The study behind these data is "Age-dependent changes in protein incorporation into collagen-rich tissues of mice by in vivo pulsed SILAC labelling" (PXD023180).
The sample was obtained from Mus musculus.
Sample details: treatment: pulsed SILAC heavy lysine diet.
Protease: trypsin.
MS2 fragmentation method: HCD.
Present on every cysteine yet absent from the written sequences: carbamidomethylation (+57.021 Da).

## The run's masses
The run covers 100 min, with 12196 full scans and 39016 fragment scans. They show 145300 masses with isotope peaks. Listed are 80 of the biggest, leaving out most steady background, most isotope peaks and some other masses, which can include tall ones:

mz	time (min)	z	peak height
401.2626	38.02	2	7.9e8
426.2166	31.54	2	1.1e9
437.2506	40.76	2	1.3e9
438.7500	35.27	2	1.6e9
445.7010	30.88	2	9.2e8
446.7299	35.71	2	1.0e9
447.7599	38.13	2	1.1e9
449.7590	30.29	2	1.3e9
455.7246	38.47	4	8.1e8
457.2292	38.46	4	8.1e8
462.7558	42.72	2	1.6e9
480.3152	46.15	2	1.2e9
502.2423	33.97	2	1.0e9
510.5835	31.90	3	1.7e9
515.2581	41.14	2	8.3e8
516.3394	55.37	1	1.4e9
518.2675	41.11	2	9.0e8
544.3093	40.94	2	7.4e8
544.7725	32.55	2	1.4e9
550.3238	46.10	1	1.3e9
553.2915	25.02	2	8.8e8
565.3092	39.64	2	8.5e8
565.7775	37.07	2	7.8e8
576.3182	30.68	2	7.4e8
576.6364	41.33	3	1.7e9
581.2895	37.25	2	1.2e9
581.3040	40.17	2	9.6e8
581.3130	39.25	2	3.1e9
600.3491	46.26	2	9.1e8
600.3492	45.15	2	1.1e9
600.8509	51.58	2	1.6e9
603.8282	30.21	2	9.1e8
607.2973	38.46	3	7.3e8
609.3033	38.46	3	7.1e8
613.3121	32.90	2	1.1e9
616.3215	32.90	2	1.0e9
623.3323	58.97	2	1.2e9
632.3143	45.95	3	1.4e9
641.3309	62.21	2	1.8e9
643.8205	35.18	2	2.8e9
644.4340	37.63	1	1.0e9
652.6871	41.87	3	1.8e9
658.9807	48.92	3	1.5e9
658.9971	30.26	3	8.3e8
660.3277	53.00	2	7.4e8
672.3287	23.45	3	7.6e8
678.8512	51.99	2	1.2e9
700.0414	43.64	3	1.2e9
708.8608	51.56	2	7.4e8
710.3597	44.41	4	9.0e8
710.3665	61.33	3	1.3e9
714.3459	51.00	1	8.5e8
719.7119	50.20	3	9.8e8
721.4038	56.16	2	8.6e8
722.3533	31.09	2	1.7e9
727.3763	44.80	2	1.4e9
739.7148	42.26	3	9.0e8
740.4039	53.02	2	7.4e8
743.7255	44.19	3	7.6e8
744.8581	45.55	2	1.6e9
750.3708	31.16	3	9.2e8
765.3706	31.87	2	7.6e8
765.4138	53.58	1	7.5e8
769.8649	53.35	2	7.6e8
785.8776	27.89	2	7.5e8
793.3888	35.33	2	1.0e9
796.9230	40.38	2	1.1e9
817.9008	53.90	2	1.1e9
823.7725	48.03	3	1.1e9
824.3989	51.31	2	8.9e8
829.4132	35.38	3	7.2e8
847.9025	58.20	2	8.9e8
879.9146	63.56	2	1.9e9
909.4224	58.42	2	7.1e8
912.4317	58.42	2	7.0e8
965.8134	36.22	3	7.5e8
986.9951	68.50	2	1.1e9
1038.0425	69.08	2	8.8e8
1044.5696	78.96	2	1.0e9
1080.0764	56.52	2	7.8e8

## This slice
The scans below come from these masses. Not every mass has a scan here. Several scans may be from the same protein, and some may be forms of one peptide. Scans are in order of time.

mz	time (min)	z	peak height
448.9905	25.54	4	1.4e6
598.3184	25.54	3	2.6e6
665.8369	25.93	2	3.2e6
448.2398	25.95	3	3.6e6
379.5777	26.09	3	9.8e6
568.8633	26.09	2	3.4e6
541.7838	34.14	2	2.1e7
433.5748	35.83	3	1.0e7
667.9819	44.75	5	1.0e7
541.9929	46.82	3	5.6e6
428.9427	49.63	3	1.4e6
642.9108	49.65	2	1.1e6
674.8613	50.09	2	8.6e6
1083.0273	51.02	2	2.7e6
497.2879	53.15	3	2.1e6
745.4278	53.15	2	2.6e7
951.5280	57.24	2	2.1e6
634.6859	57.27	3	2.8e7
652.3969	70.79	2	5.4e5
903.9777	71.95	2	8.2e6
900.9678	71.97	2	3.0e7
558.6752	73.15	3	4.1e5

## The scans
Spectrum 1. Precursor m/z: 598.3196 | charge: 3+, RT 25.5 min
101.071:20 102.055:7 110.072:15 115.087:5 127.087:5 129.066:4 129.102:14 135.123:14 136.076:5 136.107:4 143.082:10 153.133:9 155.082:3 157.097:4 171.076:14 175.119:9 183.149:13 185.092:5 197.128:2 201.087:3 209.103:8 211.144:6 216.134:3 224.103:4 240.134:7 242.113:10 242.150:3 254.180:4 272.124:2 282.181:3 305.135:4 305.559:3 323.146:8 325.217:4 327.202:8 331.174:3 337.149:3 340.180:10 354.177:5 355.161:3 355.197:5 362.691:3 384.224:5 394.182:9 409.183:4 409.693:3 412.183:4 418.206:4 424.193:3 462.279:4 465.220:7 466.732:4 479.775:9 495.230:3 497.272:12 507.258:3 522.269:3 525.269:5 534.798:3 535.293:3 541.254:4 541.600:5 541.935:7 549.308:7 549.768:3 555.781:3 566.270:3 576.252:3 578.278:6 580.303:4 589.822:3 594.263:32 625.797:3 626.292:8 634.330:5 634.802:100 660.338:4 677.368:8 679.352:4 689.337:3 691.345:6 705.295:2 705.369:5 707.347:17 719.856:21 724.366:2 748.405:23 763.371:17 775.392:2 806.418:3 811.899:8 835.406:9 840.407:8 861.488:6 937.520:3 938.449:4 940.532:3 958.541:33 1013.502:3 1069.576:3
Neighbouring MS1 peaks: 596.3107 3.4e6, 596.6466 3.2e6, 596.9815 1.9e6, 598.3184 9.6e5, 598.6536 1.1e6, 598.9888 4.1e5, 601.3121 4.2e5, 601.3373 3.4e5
Candidate: GQHAAEIQPLAQSHATK(+6)
Reliability: almost certain
From: Myoglobin (Mb, P04247)
Fragment assignments: imm. Q = 101.071, imm. E = 102.055, imm. H = 110.072, y1-18 = 135.123, y1-17 = 136.107, y1 = 153.133, y2 = 254.180, internal AAE = 272.124, internal PLA = 282.181, b3-18 = 305.135, b3 = 323.146, y3 = 325.217, b7^2+ = 354.177, b4 = 394.182, internal HAAE = 409.183, b8-17^2+ = 409.693, b8^2+ = 418.206, internal AQSH = 424.193, y4 = 462.279, b5 = 465.220, b9^2+ = 466.732, y9^2+ = 479.775, internal PLAQS = 497.272, y10-18^2+ = 534.798, y10-17^2+ = 535.293, y5 = 549.308, a6 = 566.270, b6-18 = 576.252, b6 = 594.263, internal PLAQSH = 634.330, y6-17 = 660.338, y6 = 677.368, a7 = 679.352, b7-18 = 689.337, b7 = 707.347, y7 = 748.405, b16-18^2+ = 811.899, b8 = 835.406, y8 = 861.488, y9-18 = 940.532, y9 = 958.541, y10-17 = 1069.576

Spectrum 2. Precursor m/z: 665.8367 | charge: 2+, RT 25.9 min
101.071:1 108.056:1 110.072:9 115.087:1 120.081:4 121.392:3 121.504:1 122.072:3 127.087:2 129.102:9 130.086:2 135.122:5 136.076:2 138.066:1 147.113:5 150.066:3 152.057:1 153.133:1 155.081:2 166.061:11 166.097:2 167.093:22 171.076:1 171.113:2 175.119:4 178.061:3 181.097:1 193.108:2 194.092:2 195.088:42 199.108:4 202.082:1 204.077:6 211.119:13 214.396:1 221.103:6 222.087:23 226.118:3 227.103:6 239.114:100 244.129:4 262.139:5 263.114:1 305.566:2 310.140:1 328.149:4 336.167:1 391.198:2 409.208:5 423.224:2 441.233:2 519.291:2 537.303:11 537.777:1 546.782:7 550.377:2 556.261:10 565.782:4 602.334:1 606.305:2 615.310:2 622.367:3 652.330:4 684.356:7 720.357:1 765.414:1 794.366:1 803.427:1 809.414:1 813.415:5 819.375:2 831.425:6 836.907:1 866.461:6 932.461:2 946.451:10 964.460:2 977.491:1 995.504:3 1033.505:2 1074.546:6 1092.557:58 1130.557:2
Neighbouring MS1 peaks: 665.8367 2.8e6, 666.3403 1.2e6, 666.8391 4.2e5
Candidate: THPETLDKFDK
Reliability: almost certain
From: Myoglobin (Mb, P04247)
Fragment assignments: imm. H = 110.072, imm. F = 120.081, y1-18 = 129.102, y1-17 = 130.086, y1 = 147.113, internal PE-28 = 199.108, a2 = 211.119, b2-18 = 221.103, internal PE = 227.103, b2 = 239.114, y2-18 = 244.129, y2 = 262.139, internal PET-18 = 310.140, internal PET = 328.149, b3 = 336.167, y3-18 = 391.198, y3 = 409.208, internal PETL = 441.233, y4-18 = 519.291, y4 = 537.303, y9-18^2+ = 537.777, y9^2+ = 546.782, internal PETLD = 556.261, y10-18^2+ = 606.305, y10^2+ = 615.310, y5 = 652.330, internal PETLDK = 684.356, y6 = 765.414, b7 = 794.366, y7 = 866.461, y8-18 = 977.491, y8 = 995.504, y9-18 = 1074.546, y9 = 1092.557
Probably mixed in: SNPTLNEYHTR/2 at m/z 666.32, with y1 = 175.119, b2 = 202.082, y6 = 819.375, y7 = 932.461, y8 = 1033.505, y9 = 1130.557

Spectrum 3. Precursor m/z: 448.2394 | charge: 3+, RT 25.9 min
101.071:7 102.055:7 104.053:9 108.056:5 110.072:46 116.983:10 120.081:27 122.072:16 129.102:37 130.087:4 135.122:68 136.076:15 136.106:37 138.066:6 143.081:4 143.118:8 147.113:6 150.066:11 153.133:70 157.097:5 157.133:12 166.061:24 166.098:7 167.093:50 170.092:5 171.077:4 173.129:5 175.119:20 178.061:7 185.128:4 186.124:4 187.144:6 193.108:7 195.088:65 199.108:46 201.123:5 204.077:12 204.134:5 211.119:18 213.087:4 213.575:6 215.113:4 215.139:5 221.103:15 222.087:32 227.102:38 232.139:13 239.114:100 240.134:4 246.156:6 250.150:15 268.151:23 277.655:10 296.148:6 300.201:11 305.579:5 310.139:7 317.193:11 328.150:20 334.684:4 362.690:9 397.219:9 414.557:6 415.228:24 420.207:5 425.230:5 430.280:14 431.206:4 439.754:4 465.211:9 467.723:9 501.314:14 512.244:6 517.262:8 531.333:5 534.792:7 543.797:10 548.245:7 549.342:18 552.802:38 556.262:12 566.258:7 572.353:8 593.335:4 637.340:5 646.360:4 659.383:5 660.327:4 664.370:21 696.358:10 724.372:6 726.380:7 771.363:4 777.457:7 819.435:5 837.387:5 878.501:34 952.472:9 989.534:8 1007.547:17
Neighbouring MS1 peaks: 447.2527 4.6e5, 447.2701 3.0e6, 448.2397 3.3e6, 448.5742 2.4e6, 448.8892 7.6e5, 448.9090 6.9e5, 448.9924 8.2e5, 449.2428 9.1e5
Relative to scan 2, this peptide measures about 12.04 Da heavier. Shared peaks include scan 2's b2. Shifted by that mass: scan 2's y4 to 549.342, y5 to 664.370, y6 to 777.457, y7 to 878.501, y8 to 1007.547.
Candidate: THPETLDK(+6)FDK(+6)
Reliability: almost certain
From: Myoglobin (Mb, P04247)
Fragment assignments: imm. E = 102.055, imm. H = 110.072, imm. F = 120.081, y1-18 = 135.122, y1-17 = 136.106, y1 = 153.133, a2 = 211.119, b2-18 = 221.103, b2 = 239.114, y2-18 = 250.150, internal PET-18 = 310.139, internal PET = 328.150, y3-18 = 397.219, y10^3+ = 414.557, y3 = 415.228, y7^2+ = 439.754, b4 = 465.211, internal DK(+6)FD = 512.244, y4-18 = 531.333, y9-18^2+ = 543.797, b5-18 = 548.245, y4 = 549.342, y9^2+ = 552.802, internal PETLD = 556.262, b5 = 566.258, y5-18 = 646.360, y5 = 664.370, y6 = 777.457, y7 = 878.501, y8-18 = 989.534, y8 = 1007.547

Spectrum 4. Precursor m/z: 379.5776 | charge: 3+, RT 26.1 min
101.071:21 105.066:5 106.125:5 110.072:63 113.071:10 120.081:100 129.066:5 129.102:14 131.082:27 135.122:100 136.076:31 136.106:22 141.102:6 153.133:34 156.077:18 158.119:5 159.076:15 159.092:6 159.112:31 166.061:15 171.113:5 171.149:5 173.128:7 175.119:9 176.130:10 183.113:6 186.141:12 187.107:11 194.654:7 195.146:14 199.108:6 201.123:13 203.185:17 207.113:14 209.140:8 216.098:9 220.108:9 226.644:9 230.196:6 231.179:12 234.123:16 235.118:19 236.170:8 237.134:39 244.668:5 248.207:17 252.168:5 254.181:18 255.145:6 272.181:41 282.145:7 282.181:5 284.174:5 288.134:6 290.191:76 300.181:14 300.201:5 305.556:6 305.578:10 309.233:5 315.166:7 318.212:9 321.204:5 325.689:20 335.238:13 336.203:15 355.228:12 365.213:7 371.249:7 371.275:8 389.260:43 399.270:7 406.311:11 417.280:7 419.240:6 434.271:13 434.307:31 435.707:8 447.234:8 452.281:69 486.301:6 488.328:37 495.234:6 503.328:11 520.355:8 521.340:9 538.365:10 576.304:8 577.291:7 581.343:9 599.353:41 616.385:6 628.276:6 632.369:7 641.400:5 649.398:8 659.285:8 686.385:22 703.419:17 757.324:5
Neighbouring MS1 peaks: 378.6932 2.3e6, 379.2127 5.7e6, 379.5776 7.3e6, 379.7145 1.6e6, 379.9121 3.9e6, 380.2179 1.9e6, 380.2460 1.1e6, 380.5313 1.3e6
Candidate: K(+6)LSVSQVVHK(+6)
Reliability: almost certain
From: Serine (or cysteine) peptidase inhibitor, clade A, member 3K (Serpina3k, A0A0R4J0I1)
Fragment assignments: imm. Q = 101.071, imm. H = 110.072, y1-18 = 135.122, y1-17 = 136.106, y1 = 153.133, b2-18 = 230.196, b2-17 = 231.179, y4^2+ = 244.668, b2 = 248.207, b5-18^2+ = 252.168, y2-18 = 272.181, y2 = 290.191, y5-17^2+ = 300.181, internal VSQ = 315.166, b3-17 = 318.212, b3 = 335.238, internal VVH = 336.203, y3-18 = 371.249, y3 = 389.260, a4 = 406.311, b4-17 = 417.280, b4 = 434.307, y4 = 488.328, b5-18 = 503.328, b5 = 521.340, y5 = 616.385, b6-17 = 632.369, b6 = 649.398, y6 = 703.419

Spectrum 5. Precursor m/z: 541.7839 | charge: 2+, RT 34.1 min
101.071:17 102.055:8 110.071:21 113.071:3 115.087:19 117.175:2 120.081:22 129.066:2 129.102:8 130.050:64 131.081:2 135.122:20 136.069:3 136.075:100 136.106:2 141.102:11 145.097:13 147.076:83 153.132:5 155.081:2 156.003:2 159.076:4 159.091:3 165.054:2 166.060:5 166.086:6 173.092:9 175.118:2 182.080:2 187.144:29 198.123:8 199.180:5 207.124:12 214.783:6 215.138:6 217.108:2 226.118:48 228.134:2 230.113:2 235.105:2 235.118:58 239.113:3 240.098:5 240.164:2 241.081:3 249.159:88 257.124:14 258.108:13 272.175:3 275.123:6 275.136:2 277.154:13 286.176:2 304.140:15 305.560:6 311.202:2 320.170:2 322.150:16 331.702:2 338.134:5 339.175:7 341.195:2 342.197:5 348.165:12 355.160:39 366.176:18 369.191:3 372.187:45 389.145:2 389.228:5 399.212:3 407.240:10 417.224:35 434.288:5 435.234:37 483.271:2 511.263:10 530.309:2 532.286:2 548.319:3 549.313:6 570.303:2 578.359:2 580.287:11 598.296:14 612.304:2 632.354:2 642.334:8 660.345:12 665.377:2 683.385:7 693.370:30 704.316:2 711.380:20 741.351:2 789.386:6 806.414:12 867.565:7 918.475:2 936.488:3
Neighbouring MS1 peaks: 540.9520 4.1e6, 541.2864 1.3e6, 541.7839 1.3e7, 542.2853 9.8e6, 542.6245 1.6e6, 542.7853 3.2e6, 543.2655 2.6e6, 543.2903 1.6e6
Candidate: YLPHSLPQQ
Reliability: almost certain
From: ATP synthase F(0) complex subunit 8 (Mtatp8, P03930)
Fragment assignments: imm. Q = 101.071, imm. H = 110.071, y1-18 = 129.066, y1-17 = 130.050, imm. Y = 136.075, y1 = 147.076, internal PQ-28 = 198.123, internal PH-28 = 207.124, internal PQ = 226.118, internal PH = 235.118, a2 = 249.159, y2-18 = 257.124, y2-17 = 258.108, y2 = 275.136, b2 = 277.154, internal PHS-18 = 304.140, internal PHS = 322.150, y3-17 = 355.160, y3 = 372.187, internal LPHS = 435.234, a4 = 483.271, b4 = 511.263, internal PHSLP = 532.286, a5 = 570.303, b5-18 = 580.287, b5 = 598.296, internal PHSLPQ = 660.345, a6 = 683.385, b6-18 = 693.370, b6 = 711.380, y7-17 = 789.386, y7 = 806.414, b8-18 = 918.475, b8 = 936.488

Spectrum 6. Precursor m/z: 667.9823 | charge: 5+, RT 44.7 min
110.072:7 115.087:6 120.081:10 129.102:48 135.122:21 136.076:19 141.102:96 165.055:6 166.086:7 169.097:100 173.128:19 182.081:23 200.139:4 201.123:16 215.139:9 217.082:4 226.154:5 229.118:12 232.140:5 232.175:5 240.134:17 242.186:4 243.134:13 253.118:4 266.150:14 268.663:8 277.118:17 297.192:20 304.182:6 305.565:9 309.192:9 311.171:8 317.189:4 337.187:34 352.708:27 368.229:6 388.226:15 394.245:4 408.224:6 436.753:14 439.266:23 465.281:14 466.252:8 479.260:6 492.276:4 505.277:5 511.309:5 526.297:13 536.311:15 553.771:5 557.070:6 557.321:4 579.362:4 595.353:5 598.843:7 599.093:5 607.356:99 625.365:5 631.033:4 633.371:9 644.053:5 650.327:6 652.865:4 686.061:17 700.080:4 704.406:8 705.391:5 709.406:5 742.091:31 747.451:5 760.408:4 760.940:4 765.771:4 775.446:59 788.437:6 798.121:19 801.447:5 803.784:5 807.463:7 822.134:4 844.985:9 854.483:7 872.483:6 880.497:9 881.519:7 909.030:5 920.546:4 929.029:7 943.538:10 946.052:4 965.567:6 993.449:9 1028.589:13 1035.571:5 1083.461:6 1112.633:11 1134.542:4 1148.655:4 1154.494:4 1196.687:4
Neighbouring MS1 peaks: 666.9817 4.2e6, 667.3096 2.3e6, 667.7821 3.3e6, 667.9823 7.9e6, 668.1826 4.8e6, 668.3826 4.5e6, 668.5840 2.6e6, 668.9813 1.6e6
Candidate: none found

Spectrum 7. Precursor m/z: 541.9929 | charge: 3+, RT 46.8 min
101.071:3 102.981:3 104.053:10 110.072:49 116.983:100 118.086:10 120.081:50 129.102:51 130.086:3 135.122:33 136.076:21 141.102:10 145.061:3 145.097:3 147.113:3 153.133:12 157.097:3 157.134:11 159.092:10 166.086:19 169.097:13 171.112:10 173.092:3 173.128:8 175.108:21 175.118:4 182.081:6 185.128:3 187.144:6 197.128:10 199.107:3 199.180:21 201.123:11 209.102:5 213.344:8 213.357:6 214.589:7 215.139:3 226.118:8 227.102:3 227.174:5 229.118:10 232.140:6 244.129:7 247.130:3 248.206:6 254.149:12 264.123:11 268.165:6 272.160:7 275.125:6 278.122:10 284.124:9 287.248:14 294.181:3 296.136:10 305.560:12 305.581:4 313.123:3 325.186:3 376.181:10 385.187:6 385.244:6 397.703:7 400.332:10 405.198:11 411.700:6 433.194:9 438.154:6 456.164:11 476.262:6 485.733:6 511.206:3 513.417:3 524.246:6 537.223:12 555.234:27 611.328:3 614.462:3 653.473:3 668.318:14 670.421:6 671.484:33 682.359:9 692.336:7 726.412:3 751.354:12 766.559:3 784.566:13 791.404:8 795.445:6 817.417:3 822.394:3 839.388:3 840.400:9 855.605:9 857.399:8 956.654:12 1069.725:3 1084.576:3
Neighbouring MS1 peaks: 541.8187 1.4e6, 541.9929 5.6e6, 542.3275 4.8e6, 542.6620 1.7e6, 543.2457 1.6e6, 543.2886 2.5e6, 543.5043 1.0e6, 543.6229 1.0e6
Candidate: HGCTVLTALGTILK(+6)K(+6)
Reliability: almost certain
From: Myoglobin (Mb, P04247)
Fragment assignments: imm. H = 110.072, y1-18 = 135.122, y1 = 153.133, internal LGT-18 = 254.149, internal LGT = 272.160, b5^2+ = 278.122, y2 = 287.248, b7-18^2+ = 376.181, b7^2+ = 385.187, internal VLTA = 385.244, y3 = 400.332, b8-18^2+ = 411.700, b4-18 = 438.154, b4 = 456.164, y4 = 513.417, b5-18 = 537.223, b5 = 555.234, y5 = 614.462, y6-18 = 653.473, b6 = 668.318, y6 = 671.484, b7-18 = 751.354, y7-18 = 766.559, y7 = 784.566, b8-18 = 822.394, b8 = 840.400, y8 = 855.605, y9 = 956.654, y10 = 1069.725

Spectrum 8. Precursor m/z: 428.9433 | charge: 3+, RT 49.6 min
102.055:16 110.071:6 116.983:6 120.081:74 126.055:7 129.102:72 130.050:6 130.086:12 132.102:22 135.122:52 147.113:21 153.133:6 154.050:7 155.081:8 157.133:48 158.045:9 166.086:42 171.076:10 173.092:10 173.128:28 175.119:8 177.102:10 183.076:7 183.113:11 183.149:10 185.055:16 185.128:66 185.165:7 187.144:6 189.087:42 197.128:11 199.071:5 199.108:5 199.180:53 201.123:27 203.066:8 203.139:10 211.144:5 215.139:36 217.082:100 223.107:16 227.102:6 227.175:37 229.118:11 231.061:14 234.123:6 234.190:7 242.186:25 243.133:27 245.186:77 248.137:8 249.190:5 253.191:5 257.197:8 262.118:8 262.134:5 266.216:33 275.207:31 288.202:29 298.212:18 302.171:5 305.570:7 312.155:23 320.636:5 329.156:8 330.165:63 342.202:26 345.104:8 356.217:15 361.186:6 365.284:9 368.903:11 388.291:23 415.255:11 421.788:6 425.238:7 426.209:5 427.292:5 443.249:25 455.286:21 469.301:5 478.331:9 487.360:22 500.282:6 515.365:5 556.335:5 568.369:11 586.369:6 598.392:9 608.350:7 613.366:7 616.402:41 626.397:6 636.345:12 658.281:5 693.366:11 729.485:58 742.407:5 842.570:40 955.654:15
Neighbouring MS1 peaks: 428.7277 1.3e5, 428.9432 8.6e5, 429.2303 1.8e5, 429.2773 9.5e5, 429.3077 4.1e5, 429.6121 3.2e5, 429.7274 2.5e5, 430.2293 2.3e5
Candidate: ISEIIIEVLKK
Reliability: almost certain
From: Myoglobin (Mb, P04247)
Fragment assignments: imm. E = 102.055, y1-18 = 129.102, y1-17 = 130.086, y1 = 147.113, a2 = 173.128, b2-18 = 183.113, b2 = 201.123, y2-18 = 257.197, y2 = 275.207, a3 = 302.171, b3-18 = 312.155, b3 = 330.165, internal IEV = 342.202, internal EII = 356.217, y3 = 388.291, a4 = 415.255, y7^2+ = 421.788, b4-18 = 425.238, b4 = 443.249, internal IIEV = 455.286, internal EIII = 469.301, y8^2+ = 478.331, y4 = 487.360, b5 = 556.335, y10^2+ = 586.369, y5-18 = 598.392, y5 = 616.402, y6 = 729.485, y7 = 842.570, y8 = 955.654

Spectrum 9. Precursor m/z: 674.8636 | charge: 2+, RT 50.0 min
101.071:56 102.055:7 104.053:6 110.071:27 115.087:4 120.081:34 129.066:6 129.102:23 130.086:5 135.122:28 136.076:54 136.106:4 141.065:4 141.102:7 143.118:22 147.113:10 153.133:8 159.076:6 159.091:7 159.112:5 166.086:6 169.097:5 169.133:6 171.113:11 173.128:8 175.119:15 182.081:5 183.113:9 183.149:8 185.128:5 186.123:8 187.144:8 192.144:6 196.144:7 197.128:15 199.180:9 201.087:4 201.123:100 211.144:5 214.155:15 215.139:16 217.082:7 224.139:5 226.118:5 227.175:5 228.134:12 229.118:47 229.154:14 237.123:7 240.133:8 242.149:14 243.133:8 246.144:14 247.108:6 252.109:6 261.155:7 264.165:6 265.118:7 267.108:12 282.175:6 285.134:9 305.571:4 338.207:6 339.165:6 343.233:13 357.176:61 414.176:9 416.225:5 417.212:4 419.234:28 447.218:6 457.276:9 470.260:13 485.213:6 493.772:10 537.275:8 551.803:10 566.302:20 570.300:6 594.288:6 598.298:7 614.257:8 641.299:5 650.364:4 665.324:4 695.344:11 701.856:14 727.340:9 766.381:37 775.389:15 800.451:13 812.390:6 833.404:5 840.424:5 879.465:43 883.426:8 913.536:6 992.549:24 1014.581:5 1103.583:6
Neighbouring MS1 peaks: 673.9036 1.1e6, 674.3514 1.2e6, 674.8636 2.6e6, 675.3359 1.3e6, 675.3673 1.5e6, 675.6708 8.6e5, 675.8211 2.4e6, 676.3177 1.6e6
Candidate: DLQILAEFHEK(+6)
Reliability: almost certain
From: Serine (or cysteine) peptidase inhibitor, clade A, member 3K (Serpina3k, A0A0R4J0I1) (or a close relative)
Fragment assignments: imm. Q = 101.071, imm. E = 102.055, imm. H = 110.071, imm. F = 120.081, y1-18 = 135.122, y1-17 = 136.106, y1 = 153.133, a2 = 201.123, b2 = 229.118, y2-18 = 264.165, y2 = 282.175, b3-18 = 339.165, b3 = 357.176, internal EFH = 414.176, y3 = 419.234, b4 = 470.260, internal AEFH = 485.213, y9-18^2+ = 551.803, y4 = 566.302, y5 = 695.344, y6 = 766.381, y7 = 879.465, y8 = 992.549, y9-17 = 1103.583

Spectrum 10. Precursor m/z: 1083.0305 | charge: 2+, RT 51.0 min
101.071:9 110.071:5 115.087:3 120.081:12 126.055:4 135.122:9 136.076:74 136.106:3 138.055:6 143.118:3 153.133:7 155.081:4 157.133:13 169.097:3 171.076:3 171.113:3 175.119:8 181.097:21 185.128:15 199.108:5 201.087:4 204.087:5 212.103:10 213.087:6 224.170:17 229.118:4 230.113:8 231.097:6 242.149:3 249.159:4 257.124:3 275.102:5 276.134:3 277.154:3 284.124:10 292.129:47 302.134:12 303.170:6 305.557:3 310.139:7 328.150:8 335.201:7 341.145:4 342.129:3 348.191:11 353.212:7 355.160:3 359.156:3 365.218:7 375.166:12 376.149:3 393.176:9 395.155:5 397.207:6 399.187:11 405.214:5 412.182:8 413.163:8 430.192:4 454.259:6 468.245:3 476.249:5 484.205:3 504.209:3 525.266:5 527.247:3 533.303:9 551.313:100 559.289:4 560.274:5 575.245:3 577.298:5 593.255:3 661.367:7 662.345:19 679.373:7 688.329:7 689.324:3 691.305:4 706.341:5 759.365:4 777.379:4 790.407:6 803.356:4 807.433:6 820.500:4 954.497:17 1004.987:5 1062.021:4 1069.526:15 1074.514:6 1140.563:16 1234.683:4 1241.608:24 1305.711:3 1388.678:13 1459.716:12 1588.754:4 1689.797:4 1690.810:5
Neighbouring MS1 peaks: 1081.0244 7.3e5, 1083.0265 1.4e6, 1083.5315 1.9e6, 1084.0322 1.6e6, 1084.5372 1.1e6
Candidate: ALYQTEAFTADFQQPTEAK(+6)
Reliability: almost certain
From: Serine (or cysteine) peptidase inhibitor, clade A, member 3K (Serpina3k, A0A0R4J0I1)
Fragment assignments: imm. Q = 101.071, imm. F = 120.081, y1-18 = 135.122, imm. Y = 136.076, y1-17 = 136.106, y1 = 153.133, a2 = 157.133, internal PT-28 = 171.113, internal PT-18 = 181.097, b2 = 185.128, internal PT = 199.108, internal EA = 201.087, internal QT-18 = 212.103, internal TE-18 = 213.087, y2 = 224.170, internal QT = 230.113, internal TE = 231.097, internal LY-28 = 249.159, internal QQ = 257.124, internal FQ = 276.134, internal LY = 277.154, internal TEA-18 = 284.124, internal YQ = 292.129, internal TEA = 302.134, internal PTE-18 = 310.139, internal PTE = 328.150, y3-18 = 335.201, internal QTE-18 = 341.145, b3 = 348.191, y3 = 353.212, internal QTE = 359.156, internal YQT-18 = 375.166, internal YQT = 393.176, internal PTEA = 399.187, internal LYQ = 405.214, internal QTEA = 430.192, y4 = 454.259, b4 = 476.249, y5-18 = 533.303, y5 = 551.313, b5-18 = 559.289, b5-17 = 560.274, b5 = 577.298, y6-18 = 661.367, y6-17 = 662.345, y6 = 679.373, b6-18 = 688.329, b6 = 706.341, b7-18 = 759.365, b7 = 777.379, y7-17 = 790.407, y7 = 807.433, y8 = 954.497, y9 = 1069.526, prec-17^2+ = 1074.514, y10 = 1140.563, y11 = 1241.608, y12 = 1388.678, y13 = 1459.716, y14 = 1588.754, y15 = 1689.797, y15 13C = 1690.810

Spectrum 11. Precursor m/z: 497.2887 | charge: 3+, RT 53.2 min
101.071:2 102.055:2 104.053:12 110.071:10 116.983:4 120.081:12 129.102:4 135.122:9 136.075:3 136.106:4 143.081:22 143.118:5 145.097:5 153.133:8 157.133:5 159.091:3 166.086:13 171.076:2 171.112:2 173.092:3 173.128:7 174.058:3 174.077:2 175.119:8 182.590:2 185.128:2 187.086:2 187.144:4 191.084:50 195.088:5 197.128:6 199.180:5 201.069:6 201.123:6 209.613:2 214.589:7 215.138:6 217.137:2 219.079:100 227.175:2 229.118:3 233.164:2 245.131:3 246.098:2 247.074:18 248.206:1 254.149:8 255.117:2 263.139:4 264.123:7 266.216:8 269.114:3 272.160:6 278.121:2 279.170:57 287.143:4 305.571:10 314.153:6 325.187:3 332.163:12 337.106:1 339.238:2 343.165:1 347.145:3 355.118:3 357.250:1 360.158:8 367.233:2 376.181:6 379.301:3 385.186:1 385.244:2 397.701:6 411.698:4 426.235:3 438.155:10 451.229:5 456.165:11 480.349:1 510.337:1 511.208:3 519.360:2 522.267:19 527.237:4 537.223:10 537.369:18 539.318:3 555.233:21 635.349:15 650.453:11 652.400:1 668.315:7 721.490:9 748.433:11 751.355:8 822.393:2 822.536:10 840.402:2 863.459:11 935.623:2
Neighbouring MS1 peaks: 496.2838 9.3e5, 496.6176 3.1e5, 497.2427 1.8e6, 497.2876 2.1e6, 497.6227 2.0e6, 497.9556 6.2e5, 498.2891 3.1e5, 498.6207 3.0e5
Compared with scan 7, the neutral mass is about 134.11 Da lighter. Shared peaks include scan 7's b4, b5, b5^2+, b6, b7^2+, b8 and y1. Shifted by that mass: that scan's y3 to 266.216 (y2 here), y4 to 379.301 (y3 here), y5 to 480.349 (y4 here), y6 to 537.369 (y5 here), y7 to 650.453 (y6 here).
Candidate: HGCTVLTALGTILK(+6)
Reliability: almost certain
From: Myoglobin (Mb, P04247)
Fragment assignments: imm. H = 110.071, y1-18 = 135.122, y1-17 = 136.106, y1 = 153.133, b2 = 195.088, y2-18 = 248.206, internal LGT-18 = 254.149, y2 = 266.216, b5-18^2+ = 269.114, internal LGT = 272.160, b5^2+ = 278.121, b3-18 = 337.106, b3 = 355.118, b7-18^2+ = 376.181, y3 = 379.301, b7^2+ = 385.186, internal VLTA = 385.244, b8-18^2+ = 411.698, b4-18 = 438.155, b4 = 456.165, y4 = 480.349, y5-18 = 519.360, a5 = 527.237, b5-18 = 537.223, y5 = 537.369, b5 = 555.233, y6 = 650.453, b6 = 668.315, y7 = 721.490, b7-18 = 751.355, b8-18 = 822.393, y8 = 822.536, b8 = 840.402, y9 = 935.623

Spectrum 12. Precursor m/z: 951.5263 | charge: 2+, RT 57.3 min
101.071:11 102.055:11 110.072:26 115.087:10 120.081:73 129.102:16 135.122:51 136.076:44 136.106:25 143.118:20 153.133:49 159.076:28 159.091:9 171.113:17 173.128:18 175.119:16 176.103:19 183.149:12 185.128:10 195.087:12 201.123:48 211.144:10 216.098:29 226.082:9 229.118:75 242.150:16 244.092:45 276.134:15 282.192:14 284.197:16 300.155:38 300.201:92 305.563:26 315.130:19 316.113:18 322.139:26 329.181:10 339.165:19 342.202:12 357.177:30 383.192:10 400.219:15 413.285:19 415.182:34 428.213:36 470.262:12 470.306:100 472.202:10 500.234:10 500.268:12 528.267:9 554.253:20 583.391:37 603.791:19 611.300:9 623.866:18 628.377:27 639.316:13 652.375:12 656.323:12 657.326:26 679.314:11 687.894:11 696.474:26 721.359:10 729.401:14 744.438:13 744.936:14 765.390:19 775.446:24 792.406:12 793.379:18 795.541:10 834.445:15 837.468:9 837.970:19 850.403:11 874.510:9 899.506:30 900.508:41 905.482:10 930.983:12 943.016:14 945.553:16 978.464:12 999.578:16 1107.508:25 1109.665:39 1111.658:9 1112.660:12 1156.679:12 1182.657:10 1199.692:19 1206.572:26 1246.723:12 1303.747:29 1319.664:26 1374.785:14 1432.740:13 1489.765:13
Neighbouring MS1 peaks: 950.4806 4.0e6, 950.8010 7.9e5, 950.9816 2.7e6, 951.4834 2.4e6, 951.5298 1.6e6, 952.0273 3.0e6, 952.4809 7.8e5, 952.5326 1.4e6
Candidate: VEADLAGHGQEVLIGLFK(+6)
Reliability: almost certain
From: Myoglobin (Mb, P04247)
Fragment assignments: imm. Q = 101.071, imm. E = 102.055, imm. H = 110.072, imm. F = 120.081, y1-18 = 135.122, y1-17 = 136.106, internal IG-28 = 143.118, y1 = 153.133, internal IG = 171.113, internal LA = 185.128, internal GH = 195.087, a2 = 201.123, b2 = 229.118, internal LAG = 242.150, y2-18 = 282.192, internal LIG = 284.197, b3 = 300.155, y2 = 300.201, internal GQE = 315.130, internal EAD = 316.113, internal QEV-18 = 339.165, internal EVL = 342.202, internal QEV = 357.177, y3 = 413.285, b4 = 415.182, internal QEVL = 470.262, y4 = 470.306, a5 = 500.268, b5 = 528.267, b11^2+ = 554.253, y5 = 583.391, b12^2+ = 603.791, y11^2+ = 623.866, y12^2+ = 652.375, b7 = 656.323, y13^2+ = 687.894, y6 = 696.474, y14^2+ = 744.438, y14^2+ 13C = 744.936, a8 = 765.390, b8 = 793.379, y7 = 795.541, y16^2+ = 837.468, y16^2+ 13C = 837.970, b9 = 850.403, prec-17^2+ = 943.016, b10 = 978.464, b11 = 1107.508, y10 = 1109.665, b12 = 1206.572, y11 = 1246.723, y12 = 1303.747, b13 = 1319.664, y13 = 1374.785, b14 = 1432.740, b15 = 1489.765

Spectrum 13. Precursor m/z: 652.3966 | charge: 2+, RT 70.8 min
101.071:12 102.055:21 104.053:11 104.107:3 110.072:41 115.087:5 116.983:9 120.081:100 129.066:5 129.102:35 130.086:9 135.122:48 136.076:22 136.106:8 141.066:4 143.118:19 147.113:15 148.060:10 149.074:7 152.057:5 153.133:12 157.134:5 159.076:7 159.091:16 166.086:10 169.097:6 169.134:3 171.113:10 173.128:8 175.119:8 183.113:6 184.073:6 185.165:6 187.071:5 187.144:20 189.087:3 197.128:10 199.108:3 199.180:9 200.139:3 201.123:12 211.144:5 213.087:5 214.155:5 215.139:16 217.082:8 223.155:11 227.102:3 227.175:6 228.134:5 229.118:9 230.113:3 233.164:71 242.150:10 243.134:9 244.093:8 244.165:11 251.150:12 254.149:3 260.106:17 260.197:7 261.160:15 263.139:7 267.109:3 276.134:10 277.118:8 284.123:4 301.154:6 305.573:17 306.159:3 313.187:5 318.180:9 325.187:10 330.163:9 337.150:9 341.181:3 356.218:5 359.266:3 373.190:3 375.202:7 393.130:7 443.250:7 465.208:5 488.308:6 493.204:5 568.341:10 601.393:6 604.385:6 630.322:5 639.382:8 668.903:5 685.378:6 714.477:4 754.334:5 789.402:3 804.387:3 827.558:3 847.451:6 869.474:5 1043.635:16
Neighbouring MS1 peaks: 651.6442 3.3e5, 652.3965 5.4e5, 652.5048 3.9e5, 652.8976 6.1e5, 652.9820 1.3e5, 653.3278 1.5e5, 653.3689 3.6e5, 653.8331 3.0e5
Candidate: FISEIIIEVLK
Reliability: almost certain
From: Myoglobin (Mb, P04247)
Fragment assignments: imm. E = 102.055, imm. F = 120.081, y1-18 = 129.102, y1-17 = 130.086, y1 = 147.113, a2 = 233.164, y2 = 260.197, b2 = 261.160, internal ISE = 330.163, internal EII = 356.218, y3 = 359.266, internal ISEI = 443.250, y4 = 488.308, y5 = 601.393, y6 = 714.477, y7 = 827.558, y9 = 1043.635

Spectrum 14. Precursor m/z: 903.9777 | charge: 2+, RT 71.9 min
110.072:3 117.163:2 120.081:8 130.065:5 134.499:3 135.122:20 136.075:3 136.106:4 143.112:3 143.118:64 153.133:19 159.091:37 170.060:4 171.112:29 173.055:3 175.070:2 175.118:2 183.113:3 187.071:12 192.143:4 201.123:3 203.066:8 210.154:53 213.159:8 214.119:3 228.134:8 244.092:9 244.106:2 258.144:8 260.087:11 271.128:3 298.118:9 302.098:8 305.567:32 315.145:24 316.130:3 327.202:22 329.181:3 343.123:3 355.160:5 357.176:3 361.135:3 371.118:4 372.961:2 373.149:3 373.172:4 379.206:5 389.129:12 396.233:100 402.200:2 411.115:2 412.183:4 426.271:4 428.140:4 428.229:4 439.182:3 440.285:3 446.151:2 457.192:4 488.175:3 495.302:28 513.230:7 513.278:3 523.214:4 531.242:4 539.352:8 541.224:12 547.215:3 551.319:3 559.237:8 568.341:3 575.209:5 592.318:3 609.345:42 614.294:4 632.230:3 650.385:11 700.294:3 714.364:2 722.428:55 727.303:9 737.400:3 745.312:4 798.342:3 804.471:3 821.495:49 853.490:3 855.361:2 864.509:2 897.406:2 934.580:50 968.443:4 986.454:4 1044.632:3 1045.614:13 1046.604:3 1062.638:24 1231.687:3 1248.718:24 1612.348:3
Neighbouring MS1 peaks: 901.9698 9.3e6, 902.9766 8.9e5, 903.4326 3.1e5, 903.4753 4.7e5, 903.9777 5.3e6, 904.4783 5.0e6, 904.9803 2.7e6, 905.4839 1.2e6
Candidate: GLSDGEWQLVLNVWGK(+6)
Reliability: almost certain
From: Myoglobin (Mb, P04247)
Fragment assignments: y1-18 = 135.122, y1-17 = 136.106, a2 = 143.118, y1 = 153.133, imm. W = 159.091, b2 = 171.112, internal DG = 173.055, internal SD-28 = 175.070, internal LS-18 = 183.113, internal GE = 187.071, y2-18 = 192.143, internal LS = 201.123, internal SD = 203.066, y2 = 210.154, internal LV = 213.159, internal NV = 214.119, internal LN = 228.134, internal WG = 244.106, b3 = 258.144, internal SDG = 260.087, internal EW-18 = 298.118, internal DGE = 302.098, internal WQ = 315.145, internal EW = 316.130, internal VLN = 327.202, b4-18 = 355.160, internal GEW = 373.149, b4 = 373.172, y3-17 = 379.206, internal SDGE = 389.129, y3 = 396.233, b5-18 = 412.183, internal VLNV = 426.271, internal WQL = 428.229, internal LVLN = 440.285, internal DGEW = 488.175, y4 = 495.302, internal LNVW = 513.278, a6 = 531.242, b6-18 = 541.224, b6 = 559.237, y5-17 = 592.318, y5 = 609.345, y6 = 722.428, b7-18 = 727.303, b7 = 745.312, y7-17 = 804.471, y7 = 821.495, b8-18 = 855.361, y8 = 934.580, b9-18 = 968.443, b9 = 986.454, y9-17 = 1045.614, y9 = 1062.638, y10-17 = 1231.687, y10 = 1248.718

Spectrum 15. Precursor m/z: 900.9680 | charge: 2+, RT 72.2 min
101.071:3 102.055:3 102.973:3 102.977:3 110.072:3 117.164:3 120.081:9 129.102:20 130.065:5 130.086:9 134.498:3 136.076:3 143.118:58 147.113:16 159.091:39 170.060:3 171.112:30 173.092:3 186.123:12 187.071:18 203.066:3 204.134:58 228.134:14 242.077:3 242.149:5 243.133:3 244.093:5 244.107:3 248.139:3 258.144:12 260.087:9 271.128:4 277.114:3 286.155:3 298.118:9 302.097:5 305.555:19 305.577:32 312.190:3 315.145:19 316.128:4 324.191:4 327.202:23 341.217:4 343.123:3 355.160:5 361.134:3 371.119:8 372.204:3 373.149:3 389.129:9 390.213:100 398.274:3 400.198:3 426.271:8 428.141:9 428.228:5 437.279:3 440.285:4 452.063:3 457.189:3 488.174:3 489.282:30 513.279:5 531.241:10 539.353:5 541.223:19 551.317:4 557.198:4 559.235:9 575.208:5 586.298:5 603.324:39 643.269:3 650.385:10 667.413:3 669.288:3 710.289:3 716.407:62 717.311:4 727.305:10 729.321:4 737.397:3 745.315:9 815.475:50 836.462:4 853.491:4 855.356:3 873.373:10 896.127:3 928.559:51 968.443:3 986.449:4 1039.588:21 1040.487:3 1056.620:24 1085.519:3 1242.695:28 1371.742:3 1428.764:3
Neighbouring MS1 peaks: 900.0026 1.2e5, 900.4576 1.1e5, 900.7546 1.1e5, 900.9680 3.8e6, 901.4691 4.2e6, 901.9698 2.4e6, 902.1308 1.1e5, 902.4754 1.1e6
Compared with scan 14, the neutral mass is about 6.02 Da lighter. The peaks in common include that scan's b2, b3, b6, b7 and b9. Moved by the same mass: that scan's y1 to 147.113, y2 to 204.134, y3 to 390.213, y4 to 489.282, y5 to 603.324.
Candidate: GLSDGEWQLVLNVWGK
Reliability: almost certain
From: Myoglobin (Mb, P04247)
Fragment assignments: imm. Q = 101.071, imm. E = 102.055, y1-18 = 129.102, y1-17 = 130.086, a2 = 143.118, y1 = 147.113, imm. W = 159.091, b2 = 171.112, y2-18 = 186.123, internal GE = 187.071, internal SD = 203.066, y2 = 204.134, internal LN = 228.134, internal SDG-18 = 242.077, internal QL = 242.149, internal WG = 244.107, b3 = 258.144, internal SDG = 260.087, internal VW = 286.155, internal EW-18 = 298.118, internal DGE = 302.097, internal WQ = 315.145, internal EW = 316.128, internal VLN = 327.202, internal QLV = 341.217, b4-18 = 355.160, y3-18 = 372.204, internal GEW = 373.149, internal SDGE = 389.129, y3 = 390.213, internal NVW = 400.198, internal VLNV = 426.271, internal WQL = 428.228, internal LVLN = 440.285, internal DGEW = 488.174, y4 = 489.282, internal LNVW = 513.279, a6 = 531.241, b6-18 = 541.223, b6 = 559.235, y5-17 = 586.298, y5 = 603.324, y6 = 716.407, b7-18 = 727.305, b7 = 745.315, y7 = 815.475, b8-18 = 855.356, b8 = 873.373, y8 = 928.559, b9-18 = 968.443, b9 = 986.449, y9-17 = 1039.588, y9 = 1056.620, b10 = 1085.519, y10 = 1242.695, y11 = 1371.742, y12 = 1428.764

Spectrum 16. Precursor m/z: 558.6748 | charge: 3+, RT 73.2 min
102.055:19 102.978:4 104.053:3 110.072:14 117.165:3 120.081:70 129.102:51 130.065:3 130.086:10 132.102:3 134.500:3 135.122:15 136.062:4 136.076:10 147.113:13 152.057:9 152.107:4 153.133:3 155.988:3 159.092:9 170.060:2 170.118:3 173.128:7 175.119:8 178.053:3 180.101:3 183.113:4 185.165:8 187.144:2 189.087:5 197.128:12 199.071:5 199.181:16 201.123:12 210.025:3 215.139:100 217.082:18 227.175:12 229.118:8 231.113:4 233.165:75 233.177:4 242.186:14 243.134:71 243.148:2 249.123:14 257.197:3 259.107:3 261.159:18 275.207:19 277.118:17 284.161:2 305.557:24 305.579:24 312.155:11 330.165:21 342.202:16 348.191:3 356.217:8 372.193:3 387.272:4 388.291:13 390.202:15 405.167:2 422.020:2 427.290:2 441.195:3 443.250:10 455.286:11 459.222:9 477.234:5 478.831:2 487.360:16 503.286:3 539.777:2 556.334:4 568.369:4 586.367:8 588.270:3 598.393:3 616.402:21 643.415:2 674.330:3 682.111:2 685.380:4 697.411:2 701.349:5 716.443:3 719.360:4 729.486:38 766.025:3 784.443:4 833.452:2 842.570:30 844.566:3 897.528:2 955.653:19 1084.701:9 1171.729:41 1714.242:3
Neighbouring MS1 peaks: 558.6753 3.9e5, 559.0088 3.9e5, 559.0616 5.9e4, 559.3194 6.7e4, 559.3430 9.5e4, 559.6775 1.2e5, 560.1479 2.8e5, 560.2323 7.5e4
Compared with scan 13, the neutral mass is about 370.22 Da heavier. Recurring here: scan 13's y1. Moved by the same mass: that scan's y3 to 729.486 (y6 here), y6 to 1084.701 (y9 here).
Candidate: LEFISEIIIEVLKK
Reliability: almost certain
From: Myoglobin (Mb, P04247)
Fragment assignments: imm. E = 102.055, imm. F = 120.081, y1-18 = 129.102, y1-17 = 130.086, y1 = 147.113, internal IS-28 = 173.128, internal IS-18 = 183.113, internal SE-28 = 189.087, internal SE-18 = 199.071, internal II-28 = 199.181, internal IS = 201.123, a2 = 215.139, internal SE = 217.082, internal II = 227.175, internal EV = 229.118, internal FI-28 = 233.165, internal LK = 242.186, b2 = 243.134, internal EF-28 = 249.123, y2-18 = 257.197, internal EF-18 = 259.107, internal FI = 261.159, y2 = 275.207, internal EF = 277.118, internal ISE-18 = 312.155, internal ISE = 330.165, internal IEV = 342.202, internal FIS = 348.191, internal EII = 356.217, b3-18 = 372.193, y3 = 388.291, b3 = 390.202, internal ISEI = 443.250, internal IIEV = 455.286, internal EFIS = 477.234, y4 = 487.360, b4 = 503.286, y10^2+ = 586.367, y5-18 = 598.393, y5 = 616.402, b6-18 = 701.349, y12^2+ = 716.443, b6 = 719.360, y6 = 729.486, y7 = 842.570, y8 = 955.653, y9 = 1084.701, y10 = 1171.729

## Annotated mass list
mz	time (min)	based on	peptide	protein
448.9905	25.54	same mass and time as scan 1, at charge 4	GQHAAEIQPLAQSHATK(+6)	Mb
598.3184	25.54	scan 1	GQHAAEIQPLAQSHATK(+6)	Mb
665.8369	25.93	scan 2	THPETLDKFDK	Mb
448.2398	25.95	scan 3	THPETLDK(+6)FDK(+6)	Mb
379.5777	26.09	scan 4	K(+6)LSVSQVVHK(+6)	Serpina3k
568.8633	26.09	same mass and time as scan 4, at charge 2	K(+6)LSVSQVVHK(+6)	Serpina3k
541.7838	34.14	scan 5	YLPHSLPQQ	Mtatp8
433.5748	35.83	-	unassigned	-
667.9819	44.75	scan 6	unassigned	-
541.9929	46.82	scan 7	HGCTVLTALGTILK(+6)K(+6)	Mb
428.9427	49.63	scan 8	ISEIIIEVLKK	Mb
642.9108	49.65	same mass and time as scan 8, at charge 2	ISEIIIEVLKK	Mb
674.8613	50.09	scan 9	DLQILAEFHEK(+6)	Serpina3k (or a close relative)
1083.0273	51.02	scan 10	ALYQTEAFTADFQQPTEAK(+6)	Serpina3k
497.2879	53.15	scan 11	HGCTVLTALGTILK(+6)	Mb
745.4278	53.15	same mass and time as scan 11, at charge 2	HGCTVLTALGTILK(+6)	Mb
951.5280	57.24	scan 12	VEADLAGHGQEVLIGLFK(+6)	Mb
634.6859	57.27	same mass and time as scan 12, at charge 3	VEADLAGHGQEVLIGLFK(+6)	Mb
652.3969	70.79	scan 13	FISEIIIEVLK	Mb
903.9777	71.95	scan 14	GLSDGEWQLVLNVWGK(+6)	Mb
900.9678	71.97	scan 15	GLSDGEWQLVLNVWGK	Mb
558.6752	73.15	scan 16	LEFISEIIIEVLKK	Mb

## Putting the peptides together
- Scans 1, 2, 3, 7, 8, 11, 12, 13, 14, 15 and 16: 9 peptides of Myoglobin (Mb, P04247). These scans cover residues 2-46, 65-79, 81-97 and 105-118 of its 154 residues.
- Scans 4, 9 and 10: 3 peptides of Serine (or cysteine) peptidase inhibitor, clade A, member 3K (Serpina3k, A0A0R4J0I1). These scans cover residues 145-155, 158-176 and 351-360 of its 418 residues. 1 of the peptides could also come from a close relative.